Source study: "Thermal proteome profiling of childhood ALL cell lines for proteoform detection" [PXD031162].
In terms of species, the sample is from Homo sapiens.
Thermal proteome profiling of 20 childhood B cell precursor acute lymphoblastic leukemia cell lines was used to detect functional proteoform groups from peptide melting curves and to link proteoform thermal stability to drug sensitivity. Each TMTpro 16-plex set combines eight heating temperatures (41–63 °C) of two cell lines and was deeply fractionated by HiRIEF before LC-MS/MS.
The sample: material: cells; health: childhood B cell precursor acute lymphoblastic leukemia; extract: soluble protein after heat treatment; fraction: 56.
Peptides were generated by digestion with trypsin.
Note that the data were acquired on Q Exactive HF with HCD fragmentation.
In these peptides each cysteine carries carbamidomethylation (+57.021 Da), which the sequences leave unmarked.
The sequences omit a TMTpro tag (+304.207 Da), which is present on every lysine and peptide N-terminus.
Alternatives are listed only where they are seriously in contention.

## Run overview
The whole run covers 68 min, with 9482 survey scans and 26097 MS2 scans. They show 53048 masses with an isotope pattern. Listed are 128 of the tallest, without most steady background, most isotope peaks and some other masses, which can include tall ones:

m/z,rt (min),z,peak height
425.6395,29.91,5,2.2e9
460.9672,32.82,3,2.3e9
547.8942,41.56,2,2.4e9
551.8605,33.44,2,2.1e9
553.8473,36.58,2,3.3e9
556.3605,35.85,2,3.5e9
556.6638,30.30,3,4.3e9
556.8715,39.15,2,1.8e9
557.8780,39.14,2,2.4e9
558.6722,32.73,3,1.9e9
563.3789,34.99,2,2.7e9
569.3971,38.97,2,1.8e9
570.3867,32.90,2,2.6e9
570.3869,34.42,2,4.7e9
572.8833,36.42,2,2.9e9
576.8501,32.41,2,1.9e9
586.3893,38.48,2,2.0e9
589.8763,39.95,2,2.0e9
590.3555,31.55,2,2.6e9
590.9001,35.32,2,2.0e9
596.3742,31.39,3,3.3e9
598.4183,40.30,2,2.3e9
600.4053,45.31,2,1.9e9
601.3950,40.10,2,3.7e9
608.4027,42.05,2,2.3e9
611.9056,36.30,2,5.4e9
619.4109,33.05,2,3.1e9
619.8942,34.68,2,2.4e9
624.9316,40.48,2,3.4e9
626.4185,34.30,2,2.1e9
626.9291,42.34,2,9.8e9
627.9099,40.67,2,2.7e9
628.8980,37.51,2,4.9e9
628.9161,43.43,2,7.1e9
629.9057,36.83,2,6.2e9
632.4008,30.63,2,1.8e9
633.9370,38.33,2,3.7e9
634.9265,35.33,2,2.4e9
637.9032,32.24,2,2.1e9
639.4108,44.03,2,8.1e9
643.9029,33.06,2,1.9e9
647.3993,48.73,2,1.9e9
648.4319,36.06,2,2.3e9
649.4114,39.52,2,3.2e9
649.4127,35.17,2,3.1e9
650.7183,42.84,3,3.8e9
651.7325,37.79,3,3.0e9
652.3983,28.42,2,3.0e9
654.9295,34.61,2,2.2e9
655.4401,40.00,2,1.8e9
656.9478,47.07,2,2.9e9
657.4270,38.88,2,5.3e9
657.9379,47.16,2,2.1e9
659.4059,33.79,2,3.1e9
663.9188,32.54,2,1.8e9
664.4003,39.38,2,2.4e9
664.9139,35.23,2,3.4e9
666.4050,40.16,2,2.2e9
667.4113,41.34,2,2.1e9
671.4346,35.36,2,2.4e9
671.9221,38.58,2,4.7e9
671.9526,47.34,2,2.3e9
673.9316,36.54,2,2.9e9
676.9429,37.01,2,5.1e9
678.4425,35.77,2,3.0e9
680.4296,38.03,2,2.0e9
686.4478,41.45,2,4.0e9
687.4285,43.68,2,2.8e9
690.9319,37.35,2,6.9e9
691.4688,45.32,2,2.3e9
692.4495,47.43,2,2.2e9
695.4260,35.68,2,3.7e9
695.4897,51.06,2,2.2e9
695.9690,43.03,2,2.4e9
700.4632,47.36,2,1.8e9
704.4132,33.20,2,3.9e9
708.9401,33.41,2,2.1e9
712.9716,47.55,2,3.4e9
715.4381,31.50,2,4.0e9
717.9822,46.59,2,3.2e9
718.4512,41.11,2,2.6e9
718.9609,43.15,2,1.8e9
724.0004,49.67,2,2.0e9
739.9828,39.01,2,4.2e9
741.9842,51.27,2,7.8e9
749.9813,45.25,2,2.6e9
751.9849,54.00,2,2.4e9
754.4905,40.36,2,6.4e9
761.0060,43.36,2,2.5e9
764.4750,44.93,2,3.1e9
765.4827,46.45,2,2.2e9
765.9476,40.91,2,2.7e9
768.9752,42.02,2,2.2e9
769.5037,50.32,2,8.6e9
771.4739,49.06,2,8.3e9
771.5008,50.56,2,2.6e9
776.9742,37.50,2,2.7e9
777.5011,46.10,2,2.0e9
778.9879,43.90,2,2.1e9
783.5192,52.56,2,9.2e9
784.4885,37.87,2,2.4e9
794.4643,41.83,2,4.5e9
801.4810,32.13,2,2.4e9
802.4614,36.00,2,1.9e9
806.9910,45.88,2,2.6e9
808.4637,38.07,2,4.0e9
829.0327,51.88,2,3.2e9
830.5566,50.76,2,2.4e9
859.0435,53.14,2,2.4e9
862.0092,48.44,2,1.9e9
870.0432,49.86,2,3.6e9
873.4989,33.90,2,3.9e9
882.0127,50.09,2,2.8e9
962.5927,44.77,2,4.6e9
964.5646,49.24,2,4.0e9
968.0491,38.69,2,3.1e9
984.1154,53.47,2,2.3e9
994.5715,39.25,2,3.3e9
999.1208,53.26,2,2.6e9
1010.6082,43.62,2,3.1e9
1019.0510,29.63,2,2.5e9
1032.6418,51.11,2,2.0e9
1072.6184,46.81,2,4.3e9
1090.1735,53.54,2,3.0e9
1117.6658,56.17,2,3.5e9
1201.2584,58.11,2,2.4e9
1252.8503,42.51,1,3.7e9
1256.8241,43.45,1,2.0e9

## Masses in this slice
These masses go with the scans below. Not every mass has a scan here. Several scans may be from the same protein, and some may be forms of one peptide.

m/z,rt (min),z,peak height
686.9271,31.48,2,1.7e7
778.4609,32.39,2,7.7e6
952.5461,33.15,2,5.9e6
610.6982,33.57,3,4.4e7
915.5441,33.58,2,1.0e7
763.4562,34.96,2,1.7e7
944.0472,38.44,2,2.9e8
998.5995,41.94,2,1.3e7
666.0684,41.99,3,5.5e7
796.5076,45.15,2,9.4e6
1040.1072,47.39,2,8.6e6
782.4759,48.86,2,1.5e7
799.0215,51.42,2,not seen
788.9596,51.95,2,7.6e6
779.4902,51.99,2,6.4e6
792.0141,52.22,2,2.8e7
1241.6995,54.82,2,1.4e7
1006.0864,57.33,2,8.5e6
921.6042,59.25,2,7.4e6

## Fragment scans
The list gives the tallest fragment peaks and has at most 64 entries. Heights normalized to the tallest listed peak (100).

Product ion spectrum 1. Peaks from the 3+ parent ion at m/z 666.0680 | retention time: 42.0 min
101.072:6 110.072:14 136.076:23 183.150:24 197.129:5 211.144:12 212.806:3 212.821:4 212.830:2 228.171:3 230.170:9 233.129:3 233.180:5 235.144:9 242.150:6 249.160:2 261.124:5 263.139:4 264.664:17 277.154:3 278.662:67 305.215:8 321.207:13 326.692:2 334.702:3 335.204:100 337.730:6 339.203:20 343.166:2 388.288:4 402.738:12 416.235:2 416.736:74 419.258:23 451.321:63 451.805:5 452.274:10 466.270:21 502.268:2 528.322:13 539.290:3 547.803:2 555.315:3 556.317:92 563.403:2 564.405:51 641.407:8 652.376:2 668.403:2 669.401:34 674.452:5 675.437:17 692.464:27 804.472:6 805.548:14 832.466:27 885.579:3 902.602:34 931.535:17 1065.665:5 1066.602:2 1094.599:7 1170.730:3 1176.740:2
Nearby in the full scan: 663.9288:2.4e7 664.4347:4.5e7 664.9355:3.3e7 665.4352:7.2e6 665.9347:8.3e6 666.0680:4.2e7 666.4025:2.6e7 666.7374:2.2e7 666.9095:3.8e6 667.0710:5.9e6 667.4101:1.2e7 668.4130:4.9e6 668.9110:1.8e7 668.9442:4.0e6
Peak assignments:
- immonium Q, 101.072
- immonium H, 110.072
- immonium Y, 136.076
- internal PL-CO, 183.150
- internal PL, 211.144
- internal YP-CO, 233.129
- internal YV-CO, 235.144
- internal LQ, 242.150
- internal LY-CO, 249.160
- internal YP, 261.124
- internal YV, 263.139
- internal LY, 277.154
- b2(2+), 278.662
- cleaved tag, 305.215
- b3-NH3(2+), 326.692
- b3(2+), 335.204
- internal PLQ, 339.203
- b4(2+), 416.736
- b1, 419.258
- y1, 451.321
- y5(2+), 451.805
- b5(2+), 466.270
- internal YPLQ, 502.268
- a2, 528.322
- b2-NH3, 539.290
- b6(2+), 547.803
- b2, 556.317
- y2, 564.405
- a3, 641.407
- b3-NH3, 652.376
- b3, 669.401
- y3-H2O, 674.452
- y3-NH3, 675.437
- y3, 692.464
- a4, 804.472
- y4, 805.548
- b4, 832.466
- y5-NH3, 885.579
- y5, 902.602
- b5, 931.535
- y6, 1065.665
- a6, 1066.602
- b6, 1094.599
Putative IDs:
1. NHLYVYPLQLK (99%)
Source protein: Dedicator of cytokinesis protein 11 (DOCK11, Q5JSL3)

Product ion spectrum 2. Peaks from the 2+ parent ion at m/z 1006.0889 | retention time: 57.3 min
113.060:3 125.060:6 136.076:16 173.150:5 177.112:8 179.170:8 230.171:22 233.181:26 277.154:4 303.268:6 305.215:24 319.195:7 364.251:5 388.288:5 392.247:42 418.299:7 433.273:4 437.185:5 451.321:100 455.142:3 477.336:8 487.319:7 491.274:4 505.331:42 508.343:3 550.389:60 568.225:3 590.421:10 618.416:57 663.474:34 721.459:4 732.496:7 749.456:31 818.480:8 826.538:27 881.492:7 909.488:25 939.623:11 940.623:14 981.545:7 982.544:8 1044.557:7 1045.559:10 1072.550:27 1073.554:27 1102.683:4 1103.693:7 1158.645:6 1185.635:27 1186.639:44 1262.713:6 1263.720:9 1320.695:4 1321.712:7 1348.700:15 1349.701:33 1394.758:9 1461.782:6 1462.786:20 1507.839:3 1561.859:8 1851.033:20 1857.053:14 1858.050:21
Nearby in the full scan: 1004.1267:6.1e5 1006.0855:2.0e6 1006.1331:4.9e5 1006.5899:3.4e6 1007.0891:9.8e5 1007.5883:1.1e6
Peak assignments:
- immonium Y, 136.076
- internal YL, 277.154
- cleaved tag, 305.215
- a1, 364.251
- b1, 392.247
- internal CYL, 437.185
- y1, 451.321
- internal MCY, 455.142
- a2, 477.336
- b2-H2O, 487.319
- b2, 505.331
- y2, 550.389
- internal LMCY, 568.225
- a3, 590.421
- b3, 618.416
- y3, 663.474
- a4, 721.459
- b4, 749.456
- y4, 826.538
- a5, 881.492
- b5, 909.488
- y5, 939.623
- a6, 1044.557
- b6, 1072.550
- b6 M+1, 1073.554
- y6, 1102.683
- b7, 1185.635
- y7, 1262.713
- y7 M+1, 1263.720
- a8, 1320.695
- b8, 1348.700
- b9, 1461.782
Putative IDs:
1. SLLMCYLYIVK (99%)
Source protein: Dedicator of cytokinesis protein 11 (DOCK11, Q5JSL3)

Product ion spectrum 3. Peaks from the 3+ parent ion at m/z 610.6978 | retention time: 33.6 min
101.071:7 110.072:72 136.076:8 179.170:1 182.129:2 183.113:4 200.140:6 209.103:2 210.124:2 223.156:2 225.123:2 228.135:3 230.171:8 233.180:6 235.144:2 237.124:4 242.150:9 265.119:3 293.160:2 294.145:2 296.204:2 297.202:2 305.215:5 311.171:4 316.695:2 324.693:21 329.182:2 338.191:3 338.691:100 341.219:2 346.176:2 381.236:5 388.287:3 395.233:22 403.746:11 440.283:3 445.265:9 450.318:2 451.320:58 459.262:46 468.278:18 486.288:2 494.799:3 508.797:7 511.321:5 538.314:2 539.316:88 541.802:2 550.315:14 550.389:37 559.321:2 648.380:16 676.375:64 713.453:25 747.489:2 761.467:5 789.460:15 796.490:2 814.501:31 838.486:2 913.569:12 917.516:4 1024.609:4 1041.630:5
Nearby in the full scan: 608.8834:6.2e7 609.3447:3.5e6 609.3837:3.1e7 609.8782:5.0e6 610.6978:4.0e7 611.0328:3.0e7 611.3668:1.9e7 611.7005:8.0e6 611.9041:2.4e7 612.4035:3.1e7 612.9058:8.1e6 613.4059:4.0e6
Peak assignments:
- immonium Q, 101.071
- immonium H, 110.072
- immonium Y, 136.076
- internal QV-CO, 200.140
- internal AH, 209.103
- internal QV, 228.135
- internal TY-CO, 237.124
- internal IQ, 242.150
- internal TY, 265.119
- cleaved tag, 305.215
- internal QVT-H2O, 311.171
- internal QVT, 329.182
- b3(2+), 338.691
- internal IQV, 341.219
- b4(2+), 395.233
- a1, 440.283
- y1, 451.320
- b5(2+), 459.262
- b1, 468.278
- b6(2+), 508.797
- a2, 511.321
- b2, 539.316
- b7-H2O(2+), 550.315
- y2, 550.389
- b7(2+), 559.321
- a3, 648.380
- b3, 676.375
- y3, 713.453
- a4, 761.467
- b4, 789.460
- y4-H2O, 796.490
- y4, 814.501
- y5, 913.569
- b5, 917.516
- y6-NH3, 1024.609
- y6, 1041.630
Putative IDs:
1. YAHIQVTYVK (99%)
Source protein: Dedicator of cytokinesis protein 11 (DOCK11, Q5JSL3)

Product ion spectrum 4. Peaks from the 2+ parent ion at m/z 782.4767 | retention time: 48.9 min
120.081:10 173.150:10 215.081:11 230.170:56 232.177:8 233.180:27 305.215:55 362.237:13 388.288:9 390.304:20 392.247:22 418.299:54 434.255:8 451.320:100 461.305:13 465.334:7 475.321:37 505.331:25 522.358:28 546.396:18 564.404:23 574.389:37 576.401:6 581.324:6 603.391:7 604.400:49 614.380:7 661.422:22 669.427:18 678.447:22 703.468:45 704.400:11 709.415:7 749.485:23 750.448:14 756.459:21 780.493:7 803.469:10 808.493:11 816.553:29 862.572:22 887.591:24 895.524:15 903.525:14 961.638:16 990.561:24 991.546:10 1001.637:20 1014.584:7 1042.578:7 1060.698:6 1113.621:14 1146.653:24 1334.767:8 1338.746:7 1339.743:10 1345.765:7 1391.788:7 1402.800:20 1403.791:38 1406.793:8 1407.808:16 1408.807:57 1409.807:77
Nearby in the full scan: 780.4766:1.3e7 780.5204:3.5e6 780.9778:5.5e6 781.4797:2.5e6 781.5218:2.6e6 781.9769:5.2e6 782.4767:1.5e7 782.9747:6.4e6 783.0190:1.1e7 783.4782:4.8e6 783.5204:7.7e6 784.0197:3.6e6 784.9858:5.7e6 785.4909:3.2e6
Peak assignments:
- immonium F, 120.081
- cleaved tag, 305.215
- a1, 390.304
- b1, 418.299
- y1, 451.320
- b2, 475.321
- y2-NH3, 505.331
- y2, 522.358
- a3, 546.396
- b3, 574.389
- b4, 661.422
- y3, 669.427
- y4, 756.459
- a5, 780.493
- b5, 808.493
- b6, 895.524
- y5, 903.525
- y6, 990.561
- b8, 1113.621
- y8, 1146.653
Putative IDs:
1. LGVSFSFAK (99%)
Source protein: G patch domain-containing protein 8 (GPATCH8, Q9UKJ3)

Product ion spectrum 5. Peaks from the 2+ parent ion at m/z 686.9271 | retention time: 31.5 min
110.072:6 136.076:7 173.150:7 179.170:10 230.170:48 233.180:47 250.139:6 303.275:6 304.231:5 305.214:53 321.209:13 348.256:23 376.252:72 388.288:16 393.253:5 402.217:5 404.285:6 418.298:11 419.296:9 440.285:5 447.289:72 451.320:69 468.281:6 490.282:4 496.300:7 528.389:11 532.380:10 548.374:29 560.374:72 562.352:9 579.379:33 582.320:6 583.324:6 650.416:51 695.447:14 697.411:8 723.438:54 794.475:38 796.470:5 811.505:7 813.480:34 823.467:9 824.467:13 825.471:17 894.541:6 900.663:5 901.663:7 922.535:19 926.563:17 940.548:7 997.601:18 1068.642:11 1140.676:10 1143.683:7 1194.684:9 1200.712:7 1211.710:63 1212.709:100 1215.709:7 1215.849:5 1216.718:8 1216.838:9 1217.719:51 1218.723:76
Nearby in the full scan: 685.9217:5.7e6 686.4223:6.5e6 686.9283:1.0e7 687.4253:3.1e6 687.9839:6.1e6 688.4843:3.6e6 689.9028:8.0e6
Peak assignments:
- immonium Y, 136.076
- cleaved tag, 305.214
- a1, 348.256
- b1, 376.252
- a2, 419.296
- b2, 447.289
- y1, 451.320
- a3, 532.380
- b3, 560.374
- y2-NH3, 562.352
- y2, 579.379
- y3, 650.416
- b4, 723.438
- b5, 794.475
- y4, 813.480
- a6, 894.541
- b6, 922.535
- y5, 926.563
- y6, 997.601
Putative IDs:
1. AALYAQK (99%)
Source protein: Exportin-2 (CSE1L, P55060)

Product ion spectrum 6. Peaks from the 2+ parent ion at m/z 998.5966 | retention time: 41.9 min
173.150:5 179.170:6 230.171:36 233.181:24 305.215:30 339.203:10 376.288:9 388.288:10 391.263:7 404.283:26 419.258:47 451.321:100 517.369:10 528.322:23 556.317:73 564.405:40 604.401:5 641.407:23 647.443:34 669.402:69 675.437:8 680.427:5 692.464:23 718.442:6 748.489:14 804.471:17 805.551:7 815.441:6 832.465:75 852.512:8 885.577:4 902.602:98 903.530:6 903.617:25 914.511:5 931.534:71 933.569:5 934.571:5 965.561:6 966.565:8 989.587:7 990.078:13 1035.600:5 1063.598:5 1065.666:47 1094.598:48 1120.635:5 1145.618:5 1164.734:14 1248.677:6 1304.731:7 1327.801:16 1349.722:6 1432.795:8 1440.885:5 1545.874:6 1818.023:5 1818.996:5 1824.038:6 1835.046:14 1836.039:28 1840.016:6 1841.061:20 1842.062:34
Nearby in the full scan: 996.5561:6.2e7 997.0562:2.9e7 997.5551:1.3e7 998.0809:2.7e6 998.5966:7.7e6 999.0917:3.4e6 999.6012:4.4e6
Same neutral mass as scan 1, at another charge and at about the same time. Recurring here: that scan's b5, b6, y1, y2, y3, y4, y5 and y6.
Peak assignments:
- cleaved tag, 305.215
- internal PLQ, 339.203
- a1, 391.263
- b1, 419.258
- y1, 451.321
- a2, 528.322
- b2, 556.317
- y2, 564.405
- a3, 641.407
- b3, 669.402
- y3-NH3, 675.437
- y3, 692.464
- a4, 804.471
- y4, 805.551
- b4-NH3, 815.441
- b4, 832.465
- y5-NH3, 885.577
- y5, 902.602
- b5-NH3, 914.511
- b5, 931.534
- parent-H2O(2+), 989.587
- parent-NH3(2+), 990.078
- y6, 1065.666
- b6, 1094.598
- y7, 1164.734
- b8, 1304.731
- y8, 1327.801
- b9, 1432.795
- y9, 1440.885
- b10, 1545.874
Putative IDs:
1. NHLYVYPLQLK (99%)
Source protein: Dedicator of cytokinesis protein 11 (DOCK11, Q5JSL3)

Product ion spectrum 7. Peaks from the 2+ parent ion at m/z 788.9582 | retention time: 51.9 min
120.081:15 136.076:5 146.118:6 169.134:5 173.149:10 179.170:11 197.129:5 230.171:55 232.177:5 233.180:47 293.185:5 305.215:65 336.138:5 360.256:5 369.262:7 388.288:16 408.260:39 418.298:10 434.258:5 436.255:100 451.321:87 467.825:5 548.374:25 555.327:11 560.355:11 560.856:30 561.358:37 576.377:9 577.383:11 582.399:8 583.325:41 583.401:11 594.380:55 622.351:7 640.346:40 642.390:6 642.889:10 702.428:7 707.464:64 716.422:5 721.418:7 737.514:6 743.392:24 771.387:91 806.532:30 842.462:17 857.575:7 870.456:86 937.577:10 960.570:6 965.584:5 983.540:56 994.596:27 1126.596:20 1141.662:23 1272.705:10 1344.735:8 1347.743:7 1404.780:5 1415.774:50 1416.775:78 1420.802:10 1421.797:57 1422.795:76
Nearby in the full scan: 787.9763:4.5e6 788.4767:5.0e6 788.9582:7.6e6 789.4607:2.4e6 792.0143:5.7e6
Peak assignments:
- immonium F, 120.081
- cleaved tag, 305.215
- internal FGM, 336.138
- a1, 408.260
- b1, 436.255
- y1, 451.321
- a2, 555.327
- b2, 583.325
- y2, 594.380
- b3, 640.346
- y3, 707.464
- a4, 743.392
- b4, 771.387
- y4, 806.532
- a5, 842.462
- b5, 870.456
- y5, 937.577
- b6, 983.540
- y6, 994.596
- b7, 1126.596
- y7, 1141.662
Putative IDs:
1. MFGMVLE(me)K (90%)
Source protein: Exportin-2 (CSE1L, P55060)

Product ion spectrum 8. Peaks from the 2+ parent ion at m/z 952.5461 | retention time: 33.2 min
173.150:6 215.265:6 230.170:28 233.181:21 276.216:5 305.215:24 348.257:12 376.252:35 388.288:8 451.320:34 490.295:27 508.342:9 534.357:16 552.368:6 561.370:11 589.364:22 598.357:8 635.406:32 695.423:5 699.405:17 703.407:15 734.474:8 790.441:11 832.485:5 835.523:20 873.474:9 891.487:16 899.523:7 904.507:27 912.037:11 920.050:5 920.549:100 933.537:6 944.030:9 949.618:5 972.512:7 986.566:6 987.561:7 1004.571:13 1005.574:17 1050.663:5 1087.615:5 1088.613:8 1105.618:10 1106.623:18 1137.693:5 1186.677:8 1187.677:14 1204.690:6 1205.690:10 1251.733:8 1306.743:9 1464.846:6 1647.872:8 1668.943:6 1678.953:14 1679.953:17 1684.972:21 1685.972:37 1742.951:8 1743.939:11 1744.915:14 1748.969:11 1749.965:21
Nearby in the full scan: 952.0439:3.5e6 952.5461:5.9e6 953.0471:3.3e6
Peak assignments:
- cleaved tag, 305.215
- a1, 348.257
- b1, 376.252
- y1, 451.320
- b2, 490.295
- y2-CH4SO, 534.357
- a3, 561.370
- b3, 589.364
- y2, 598.357
- y3-CH4SO, 635.406
- y3, 699.405
- b4, 703.407
- y4-CH4SO, 734.474
- b5, 790.441
- y5-CH4SO, 835.523
- b6-H2O, 873.474
- b6, 891.487
- y5, 899.523
- parent-CH4SO(2+), 920.050
- parent-CH4SO(2+) M+1, 920.549
- b7-H2O, 986.566
- b7-H2O M+1, 987.561
- b7, 1004.571
- b7 M+1, 1005.574
- b8-H2O, 1087.615
- b8-H2O M+1, 1088.613
- b8, 1105.618
- b8 M+1, 1106.623
- b9-H2O, 1186.677
- b9-H2O M+1, 1187.677
- b9, 1204.690
- b9 M+1, 1205.690
Putative IDs:
1. ANVNSTITVTM(ox)K with an M+1 precursor (99%)
Source protein: Dedicator of cytokinesis protein 11 (DOCK11, Q5JSL3)

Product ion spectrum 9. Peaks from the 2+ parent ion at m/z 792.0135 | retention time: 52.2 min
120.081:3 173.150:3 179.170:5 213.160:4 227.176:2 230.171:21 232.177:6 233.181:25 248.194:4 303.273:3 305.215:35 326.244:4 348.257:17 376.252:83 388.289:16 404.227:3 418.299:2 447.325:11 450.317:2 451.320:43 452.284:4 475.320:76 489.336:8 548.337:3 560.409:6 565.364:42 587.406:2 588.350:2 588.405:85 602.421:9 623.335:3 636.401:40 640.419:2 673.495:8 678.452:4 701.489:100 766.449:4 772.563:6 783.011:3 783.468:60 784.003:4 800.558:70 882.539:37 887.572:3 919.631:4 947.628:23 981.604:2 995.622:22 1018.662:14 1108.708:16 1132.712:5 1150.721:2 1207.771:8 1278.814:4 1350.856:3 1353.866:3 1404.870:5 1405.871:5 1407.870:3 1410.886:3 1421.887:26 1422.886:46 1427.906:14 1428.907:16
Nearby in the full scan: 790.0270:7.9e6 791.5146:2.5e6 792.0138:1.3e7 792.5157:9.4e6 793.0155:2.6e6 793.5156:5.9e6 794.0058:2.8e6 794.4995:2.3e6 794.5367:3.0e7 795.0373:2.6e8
Peak assignments:
- immonium F, 120.081
- internal LV, 213.160
- internal IL, 227.176
- cleaved tag, 305.215
- internal ILV, 326.244
- a1, 348.257
- b1, 376.252
- y1, 451.320
- b2, 489.336
- y2-NH3, 548.337
- y2, 565.364
- b3, 602.421
- y3, 636.401
- a4, 673.495
- b4, 701.489
- y4-NH3, 766.449
- a5, 772.563
- parent-H2O(2+), 783.011
- y4, 783.468
- b5, 800.558
- y5, 882.539
- a6, 919.631
- b6, 947.628
- y6, 981.604
- b7, 1018.662
- b8, 1132.712
- y8, 1207.771
Putative IDs:
1. AILVVFANK (99%)
Source protein: ADP-ribosylation factor-like protein 1 (ARL1, P40616)

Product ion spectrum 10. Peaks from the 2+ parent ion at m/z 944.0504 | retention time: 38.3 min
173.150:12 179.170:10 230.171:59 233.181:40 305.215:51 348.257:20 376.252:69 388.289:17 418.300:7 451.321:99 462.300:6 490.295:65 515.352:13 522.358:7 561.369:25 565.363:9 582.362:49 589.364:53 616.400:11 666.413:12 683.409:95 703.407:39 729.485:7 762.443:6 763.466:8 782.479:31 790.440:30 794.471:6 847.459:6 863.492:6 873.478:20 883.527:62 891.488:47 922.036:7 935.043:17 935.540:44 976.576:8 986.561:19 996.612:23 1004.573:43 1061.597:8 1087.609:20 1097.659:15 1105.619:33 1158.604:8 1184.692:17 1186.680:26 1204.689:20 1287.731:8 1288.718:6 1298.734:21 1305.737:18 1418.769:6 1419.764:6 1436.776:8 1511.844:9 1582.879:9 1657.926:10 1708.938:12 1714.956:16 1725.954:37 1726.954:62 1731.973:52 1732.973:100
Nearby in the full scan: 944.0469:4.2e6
Peak assignments:
- cleaved tag, 305.215
- a1, 348.257
- b1, 376.252
- y1, 451.321
- a2, 462.300
- b2, 490.295
- a3, 561.369
- y2, 582.362
- b3, 589.364
- y3, 683.409
- b4, 703.407
- a5, 762.443
- y4, 782.479
- b5, 790.440
- a6, 863.492
- b6-H2O, 873.478
- y5, 883.527
- b6, 891.488
- parent-H2O(2+), 935.043
- parent-NH3(2+), 935.540
- a7, 976.576
- b7-H2O, 986.561
- y6, 996.612
- b7, 1004.573
- b8-H2O, 1087.609
- y7, 1097.659
- b8, 1105.619
- y8, 1184.692
- b9-H2O, 1186.680
- b9, 1204.689
- b10-H2O, 1287.731
- b10-NH3, 1288.718
- y9, 1298.734
- b10, 1305.737
- b11-H2O, 1418.769
- b11-H2O M+1, 1419.764
- b11, 1436.776
- y11, 1511.844
Putative IDs:
1. ANVNSTITVTMK (99%)
Source protein: Dedicator of cytokinesis protein 11 (DOCK11, Q5JSL3)

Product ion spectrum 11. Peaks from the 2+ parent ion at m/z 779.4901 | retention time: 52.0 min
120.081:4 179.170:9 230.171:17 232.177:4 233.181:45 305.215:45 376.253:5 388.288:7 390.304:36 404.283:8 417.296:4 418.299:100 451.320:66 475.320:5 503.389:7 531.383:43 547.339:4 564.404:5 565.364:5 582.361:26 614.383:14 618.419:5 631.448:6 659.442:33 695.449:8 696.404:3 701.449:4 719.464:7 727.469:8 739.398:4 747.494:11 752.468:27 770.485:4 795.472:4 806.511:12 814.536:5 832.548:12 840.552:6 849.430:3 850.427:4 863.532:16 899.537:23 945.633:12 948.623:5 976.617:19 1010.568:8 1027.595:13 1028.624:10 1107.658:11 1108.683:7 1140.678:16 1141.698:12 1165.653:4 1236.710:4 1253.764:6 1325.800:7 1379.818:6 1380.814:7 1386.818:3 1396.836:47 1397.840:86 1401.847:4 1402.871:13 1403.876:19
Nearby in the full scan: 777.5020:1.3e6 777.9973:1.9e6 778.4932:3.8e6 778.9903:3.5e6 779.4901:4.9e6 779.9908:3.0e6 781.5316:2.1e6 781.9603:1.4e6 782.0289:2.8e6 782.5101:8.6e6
Peak assignments:
- immonium F, 120.081
- cleaved tag, 305.215
- a1, 390.304
- b1, 418.299
- y1, 451.320
- a2, 503.389
- b2, 531.383
- y2, 582.361
- a3, 631.448
- b3, 659.442
- y3, 695.449
- y4, 752.468
- parent-H2O(2+), 770.485
- b4, 806.511
- b5, 863.532
- y5, 899.537
- a6, 948.623
- b6, 976.617
- y6-NH3, 1010.568
- y6, 1027.595
- b7, 1107.658
- y7, 1140.678
Putative IDs:
1. LIQFGLMK (99%)
Source protein: GATOR1 complex protein NPRL2 (NPRL2, Q8WTW4)
Another precursor seems to contribute: LISTLIYK (2+), giving y2 614.383, b3 618.419, b4 719.464, y3 727.469, b5 832.548, y4 840.552, b6 945.633

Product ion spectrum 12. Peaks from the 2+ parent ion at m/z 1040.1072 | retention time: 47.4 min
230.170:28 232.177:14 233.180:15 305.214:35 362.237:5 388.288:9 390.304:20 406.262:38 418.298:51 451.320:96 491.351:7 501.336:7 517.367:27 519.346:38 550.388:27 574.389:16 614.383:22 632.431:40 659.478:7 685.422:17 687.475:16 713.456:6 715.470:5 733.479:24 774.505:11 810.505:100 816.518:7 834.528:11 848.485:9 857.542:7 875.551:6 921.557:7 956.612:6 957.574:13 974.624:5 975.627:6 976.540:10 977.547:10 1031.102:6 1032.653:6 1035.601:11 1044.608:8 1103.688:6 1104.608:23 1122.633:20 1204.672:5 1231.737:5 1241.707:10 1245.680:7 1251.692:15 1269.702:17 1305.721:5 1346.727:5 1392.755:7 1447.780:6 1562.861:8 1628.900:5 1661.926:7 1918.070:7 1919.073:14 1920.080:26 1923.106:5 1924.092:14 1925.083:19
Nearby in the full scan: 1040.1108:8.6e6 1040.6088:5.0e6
Peak assignments:
- cleaved tag, 305.214
- b1, 406.262
- y1, 451.320
- a2, 491.351
- b2-H2O, 501.336
- b2, 519.346
- y2, 550.388
- b3, 632.431
- y3, 713.456
- b4-H2O, 715.470
- b4, 733.479
- y4, 810.505
- b5-H2O, 816.518
- b5, 834.528
- b6, 921.557
- y5, 957.574
- parent-H2O(2+), 1031.102
- b7, 1035.601
- y6, 1044.608
- b8, 1122.633
- a9, 1241.707
- y8, 1245.680
- b9-H2O, 1251.692
- b9, 1269.702
- y9, 1346.727
- y10, 1447.780
- b12, 1628.900
Putative IDs:
1. TILTTSNSFPYVK (99%)
Source protein: Dedicator of cytokinesis protein 11 (DOCK11, Q5JSL3)

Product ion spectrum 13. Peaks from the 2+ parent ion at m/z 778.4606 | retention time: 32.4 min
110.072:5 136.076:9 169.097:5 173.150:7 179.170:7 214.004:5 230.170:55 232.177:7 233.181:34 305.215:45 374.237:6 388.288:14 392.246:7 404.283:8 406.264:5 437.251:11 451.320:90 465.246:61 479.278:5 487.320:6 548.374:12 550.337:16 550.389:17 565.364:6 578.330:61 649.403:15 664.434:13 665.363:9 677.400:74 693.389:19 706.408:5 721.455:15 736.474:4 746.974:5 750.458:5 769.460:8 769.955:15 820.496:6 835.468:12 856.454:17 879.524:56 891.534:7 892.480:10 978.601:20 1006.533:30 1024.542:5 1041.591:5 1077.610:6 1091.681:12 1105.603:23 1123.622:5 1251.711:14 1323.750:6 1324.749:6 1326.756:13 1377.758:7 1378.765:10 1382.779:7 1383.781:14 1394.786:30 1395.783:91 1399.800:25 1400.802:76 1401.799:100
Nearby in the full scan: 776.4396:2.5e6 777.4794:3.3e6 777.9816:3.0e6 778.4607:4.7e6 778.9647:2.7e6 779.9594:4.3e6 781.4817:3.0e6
Peak assignments:
- cleaved tag, 305.215
- a1, 437.251
- y1, 451.320
- b1, 465.246
- a2, 550.337
- y2, 550.389
- b2, 578.330
- a3, 649.403
- y3, 664.434
- b3, 677.400
- y4, 721.455
- parent-H2O(2+), 769.460
- parent-NH3(2+), 769.955
- b5, 835.468
- y6, 879.524
- y7, 978.601
- b7, 1006.533
- a8, 1077.610
- y8, 1091.681
- b8, 1105.603
Putative IDs:
1. CLVTGGNVK (99%)
Source protein: Cell cycle checkpoint control protein RAD9A (RAD9A, Q99638)

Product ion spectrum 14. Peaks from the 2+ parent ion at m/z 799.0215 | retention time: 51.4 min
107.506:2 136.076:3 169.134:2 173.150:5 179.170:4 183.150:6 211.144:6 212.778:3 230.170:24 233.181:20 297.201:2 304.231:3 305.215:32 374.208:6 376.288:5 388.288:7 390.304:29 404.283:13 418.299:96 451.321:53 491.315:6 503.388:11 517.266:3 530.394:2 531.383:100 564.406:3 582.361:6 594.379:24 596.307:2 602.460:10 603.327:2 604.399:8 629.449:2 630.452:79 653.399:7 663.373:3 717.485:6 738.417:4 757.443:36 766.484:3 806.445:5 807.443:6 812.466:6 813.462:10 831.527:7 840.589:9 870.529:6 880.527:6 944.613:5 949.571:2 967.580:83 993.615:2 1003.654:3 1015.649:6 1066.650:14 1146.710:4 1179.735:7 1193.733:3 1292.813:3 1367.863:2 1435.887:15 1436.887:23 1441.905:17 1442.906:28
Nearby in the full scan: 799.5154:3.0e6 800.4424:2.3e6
Peak assignments:
- immonium Y, 136.076
- internal PI-CO, 183.150
- internal PI, 211.144
- cleaved tag, 305.215
- internal PIY, 374.208
- a1, 390.304
- b1, 418.299
- y1, 451.321
- a2, 503.388
- internal PIYE(me), 517.266
- b2, 531.383
- y2, 594.379
- a3, 602.460
- b3, 630.452
- y3, 757.443
- b5, 840.589
- y4, 870.529
- y5-H2O, 949.571
- y5, 967.580
- b6, 1003.654
- y6, 1066.650
- b7, 1146.710
- y7, 1179.735
Putative IDs:
1. LIVPIYE(me)K (90%)
Source protein: Dedicator of cytokinesis protein 11 (DOCK11, Q5JSL3)

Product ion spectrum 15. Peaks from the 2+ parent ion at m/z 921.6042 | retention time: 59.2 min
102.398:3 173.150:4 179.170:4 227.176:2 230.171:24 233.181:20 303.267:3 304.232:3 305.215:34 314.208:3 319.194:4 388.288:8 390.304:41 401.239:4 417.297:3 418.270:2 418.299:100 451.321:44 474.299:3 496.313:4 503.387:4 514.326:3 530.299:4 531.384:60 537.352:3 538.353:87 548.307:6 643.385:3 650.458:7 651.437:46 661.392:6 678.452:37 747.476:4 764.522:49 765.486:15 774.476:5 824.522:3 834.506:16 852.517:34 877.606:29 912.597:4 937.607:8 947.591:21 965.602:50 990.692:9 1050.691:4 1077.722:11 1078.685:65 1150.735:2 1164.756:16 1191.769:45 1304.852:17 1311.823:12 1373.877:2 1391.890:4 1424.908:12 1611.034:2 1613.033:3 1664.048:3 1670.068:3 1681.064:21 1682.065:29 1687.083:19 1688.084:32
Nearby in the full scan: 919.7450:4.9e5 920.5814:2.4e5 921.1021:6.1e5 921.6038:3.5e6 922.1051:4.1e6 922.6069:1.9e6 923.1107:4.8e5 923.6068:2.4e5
Peak assignments:
- internal LI, 227.176
- cleaved tag, 305.215
- internal SLI, 314.208
- a1, 390.304
- internal SSLI, 401.239
- b1, 418.299
- y1, 451.321
- a2, 503.387
- b2, 531.384
- y2, 538.353
- a3, 650.458
- y3, 651.437
- b3, 678.452
- b4-H2O, 747.476
- y4, 764.522
- b4, 765.486
- a5, 824.522
- b5-H2O, 834.506
- b5, 852.517
- y5, 877.606
- parent-H2O(2+), 912.597
- a6, 937.607
- b6-H2O, 947.591
- b6, 965.602
- y6, 990.692
- a7, 1050.691
- y7, 1077.722
- b7, 1078.685
- y8, 1164.756
- b8, 1191.769
- b9, 1304.852
- y9, 1311.823
- b10-H2O, 1373.877
- b10, 1391.890
- y10, 1424.908
Putative IDs:
1. ILFSSLILISK (99%)
Source protein: Exportin-2 (CSE1L, P55060)

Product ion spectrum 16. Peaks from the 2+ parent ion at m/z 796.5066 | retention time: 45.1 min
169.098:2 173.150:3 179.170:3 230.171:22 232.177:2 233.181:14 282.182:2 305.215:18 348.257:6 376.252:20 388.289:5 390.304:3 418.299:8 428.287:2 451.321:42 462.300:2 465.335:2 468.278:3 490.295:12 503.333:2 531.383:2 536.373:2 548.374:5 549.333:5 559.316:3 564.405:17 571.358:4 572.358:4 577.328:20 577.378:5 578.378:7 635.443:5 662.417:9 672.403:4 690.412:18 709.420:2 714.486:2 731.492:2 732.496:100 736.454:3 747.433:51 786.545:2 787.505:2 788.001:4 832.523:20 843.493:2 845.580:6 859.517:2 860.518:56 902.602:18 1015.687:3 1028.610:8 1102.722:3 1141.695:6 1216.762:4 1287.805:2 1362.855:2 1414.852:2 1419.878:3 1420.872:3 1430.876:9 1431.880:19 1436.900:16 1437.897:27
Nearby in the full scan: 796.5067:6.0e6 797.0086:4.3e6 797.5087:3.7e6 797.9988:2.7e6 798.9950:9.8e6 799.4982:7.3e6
Peak assignments:
- internal PA, 169.098
- internal LPA, 282.182
- cleaved tag, 305.215
- a1, 348.257
- b1, 376.252
- y1, 451.321
- a2, 462.300
- b2, 490.295
- a3, 549.333
- b3-H2O, 559.316
- y2, 564.405
- b3, 577.328
- y3, 635.443
- a4, 662.417
- b4-H2O, 672.403
- b4, 690.412
- y4-H2O, 714.486
- y4, 732.496
- b5, 747.433
- parent-H2O(2+), 787.505
- parent-NH3(2+), 788.001
- a6, 832.523
- b6-NH3, 843.493
- y5, 845.580
- b6, 860.518
- y6, 902.602
- y7, 1015.687
- b8, 1028.610
- y8, 1102.722
- b9, 1141.695
- y9, 1216.762
Putative IDs:
1. ANSLGLPALK (99%)
Source protein: ADP-ribosylation factor-like protein 1 (ARL1, P40616)

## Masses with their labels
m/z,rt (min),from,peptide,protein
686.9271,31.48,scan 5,AALYAQK,CSE1L
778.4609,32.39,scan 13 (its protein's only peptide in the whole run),CLVTGGNVK,RAD9A (rests on one peptide)
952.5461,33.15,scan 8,ANVNSTITVTM(ox)K with an M+1 precursor,DOCK11
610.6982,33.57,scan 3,YAHIQVTYVK,DOCK11
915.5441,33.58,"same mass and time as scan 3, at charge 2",YAHIQVTYVK,DOCK11
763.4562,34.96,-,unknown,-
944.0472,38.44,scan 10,ANVNSTITVTMK,DOCK11
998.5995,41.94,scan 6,NHLYVYPLQLK,DOCK11
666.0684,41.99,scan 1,NHLYVYPLQLK,DOCK11
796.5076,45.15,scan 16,ANSLGLPALK,ARL1
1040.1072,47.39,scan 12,TILTTSNSFPYVK,DOCK11
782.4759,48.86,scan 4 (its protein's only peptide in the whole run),LGVSFSFAK,GPATCH8 (rests on one peptide)
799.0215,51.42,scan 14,LIVPIYE(me)K,DOCK11
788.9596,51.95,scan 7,MFGMVLE(me)K,CSE1L
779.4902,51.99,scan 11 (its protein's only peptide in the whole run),LIQFGLMK,NPRL2 (rests on one peptide)
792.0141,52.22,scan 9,AILVVFANK,ARL1
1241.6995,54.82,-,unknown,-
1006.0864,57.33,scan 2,SLLMCYLYIVK,DOCK11
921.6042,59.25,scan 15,ILFSSLILISK,CSE1L

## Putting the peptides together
- Scans 1, 2, 3, 6, 8, 10, 12 and 14: 6 peptides of Dedicator of cytokinesis protein 11 (DOCK11, Q5JSL3). These scans cover residues 175-186, 641-651, 1281-1291, 1721-1728, 1830-1839 and 1887-1899 of its 2073 residues.
- Scans 5, 7 and 15: 3 peptides of Exportin-2 (CSE1L, P55060). These scans cover residues 207-217, 275-281 and 817-824 of its 971 residues.
- Scans 9 and 16: 2 peptides of ADP-ribosylation factor-like protein 1 (ARL1, P40616). These scans cover residues 119-127 and 140-149 of its 181 residues.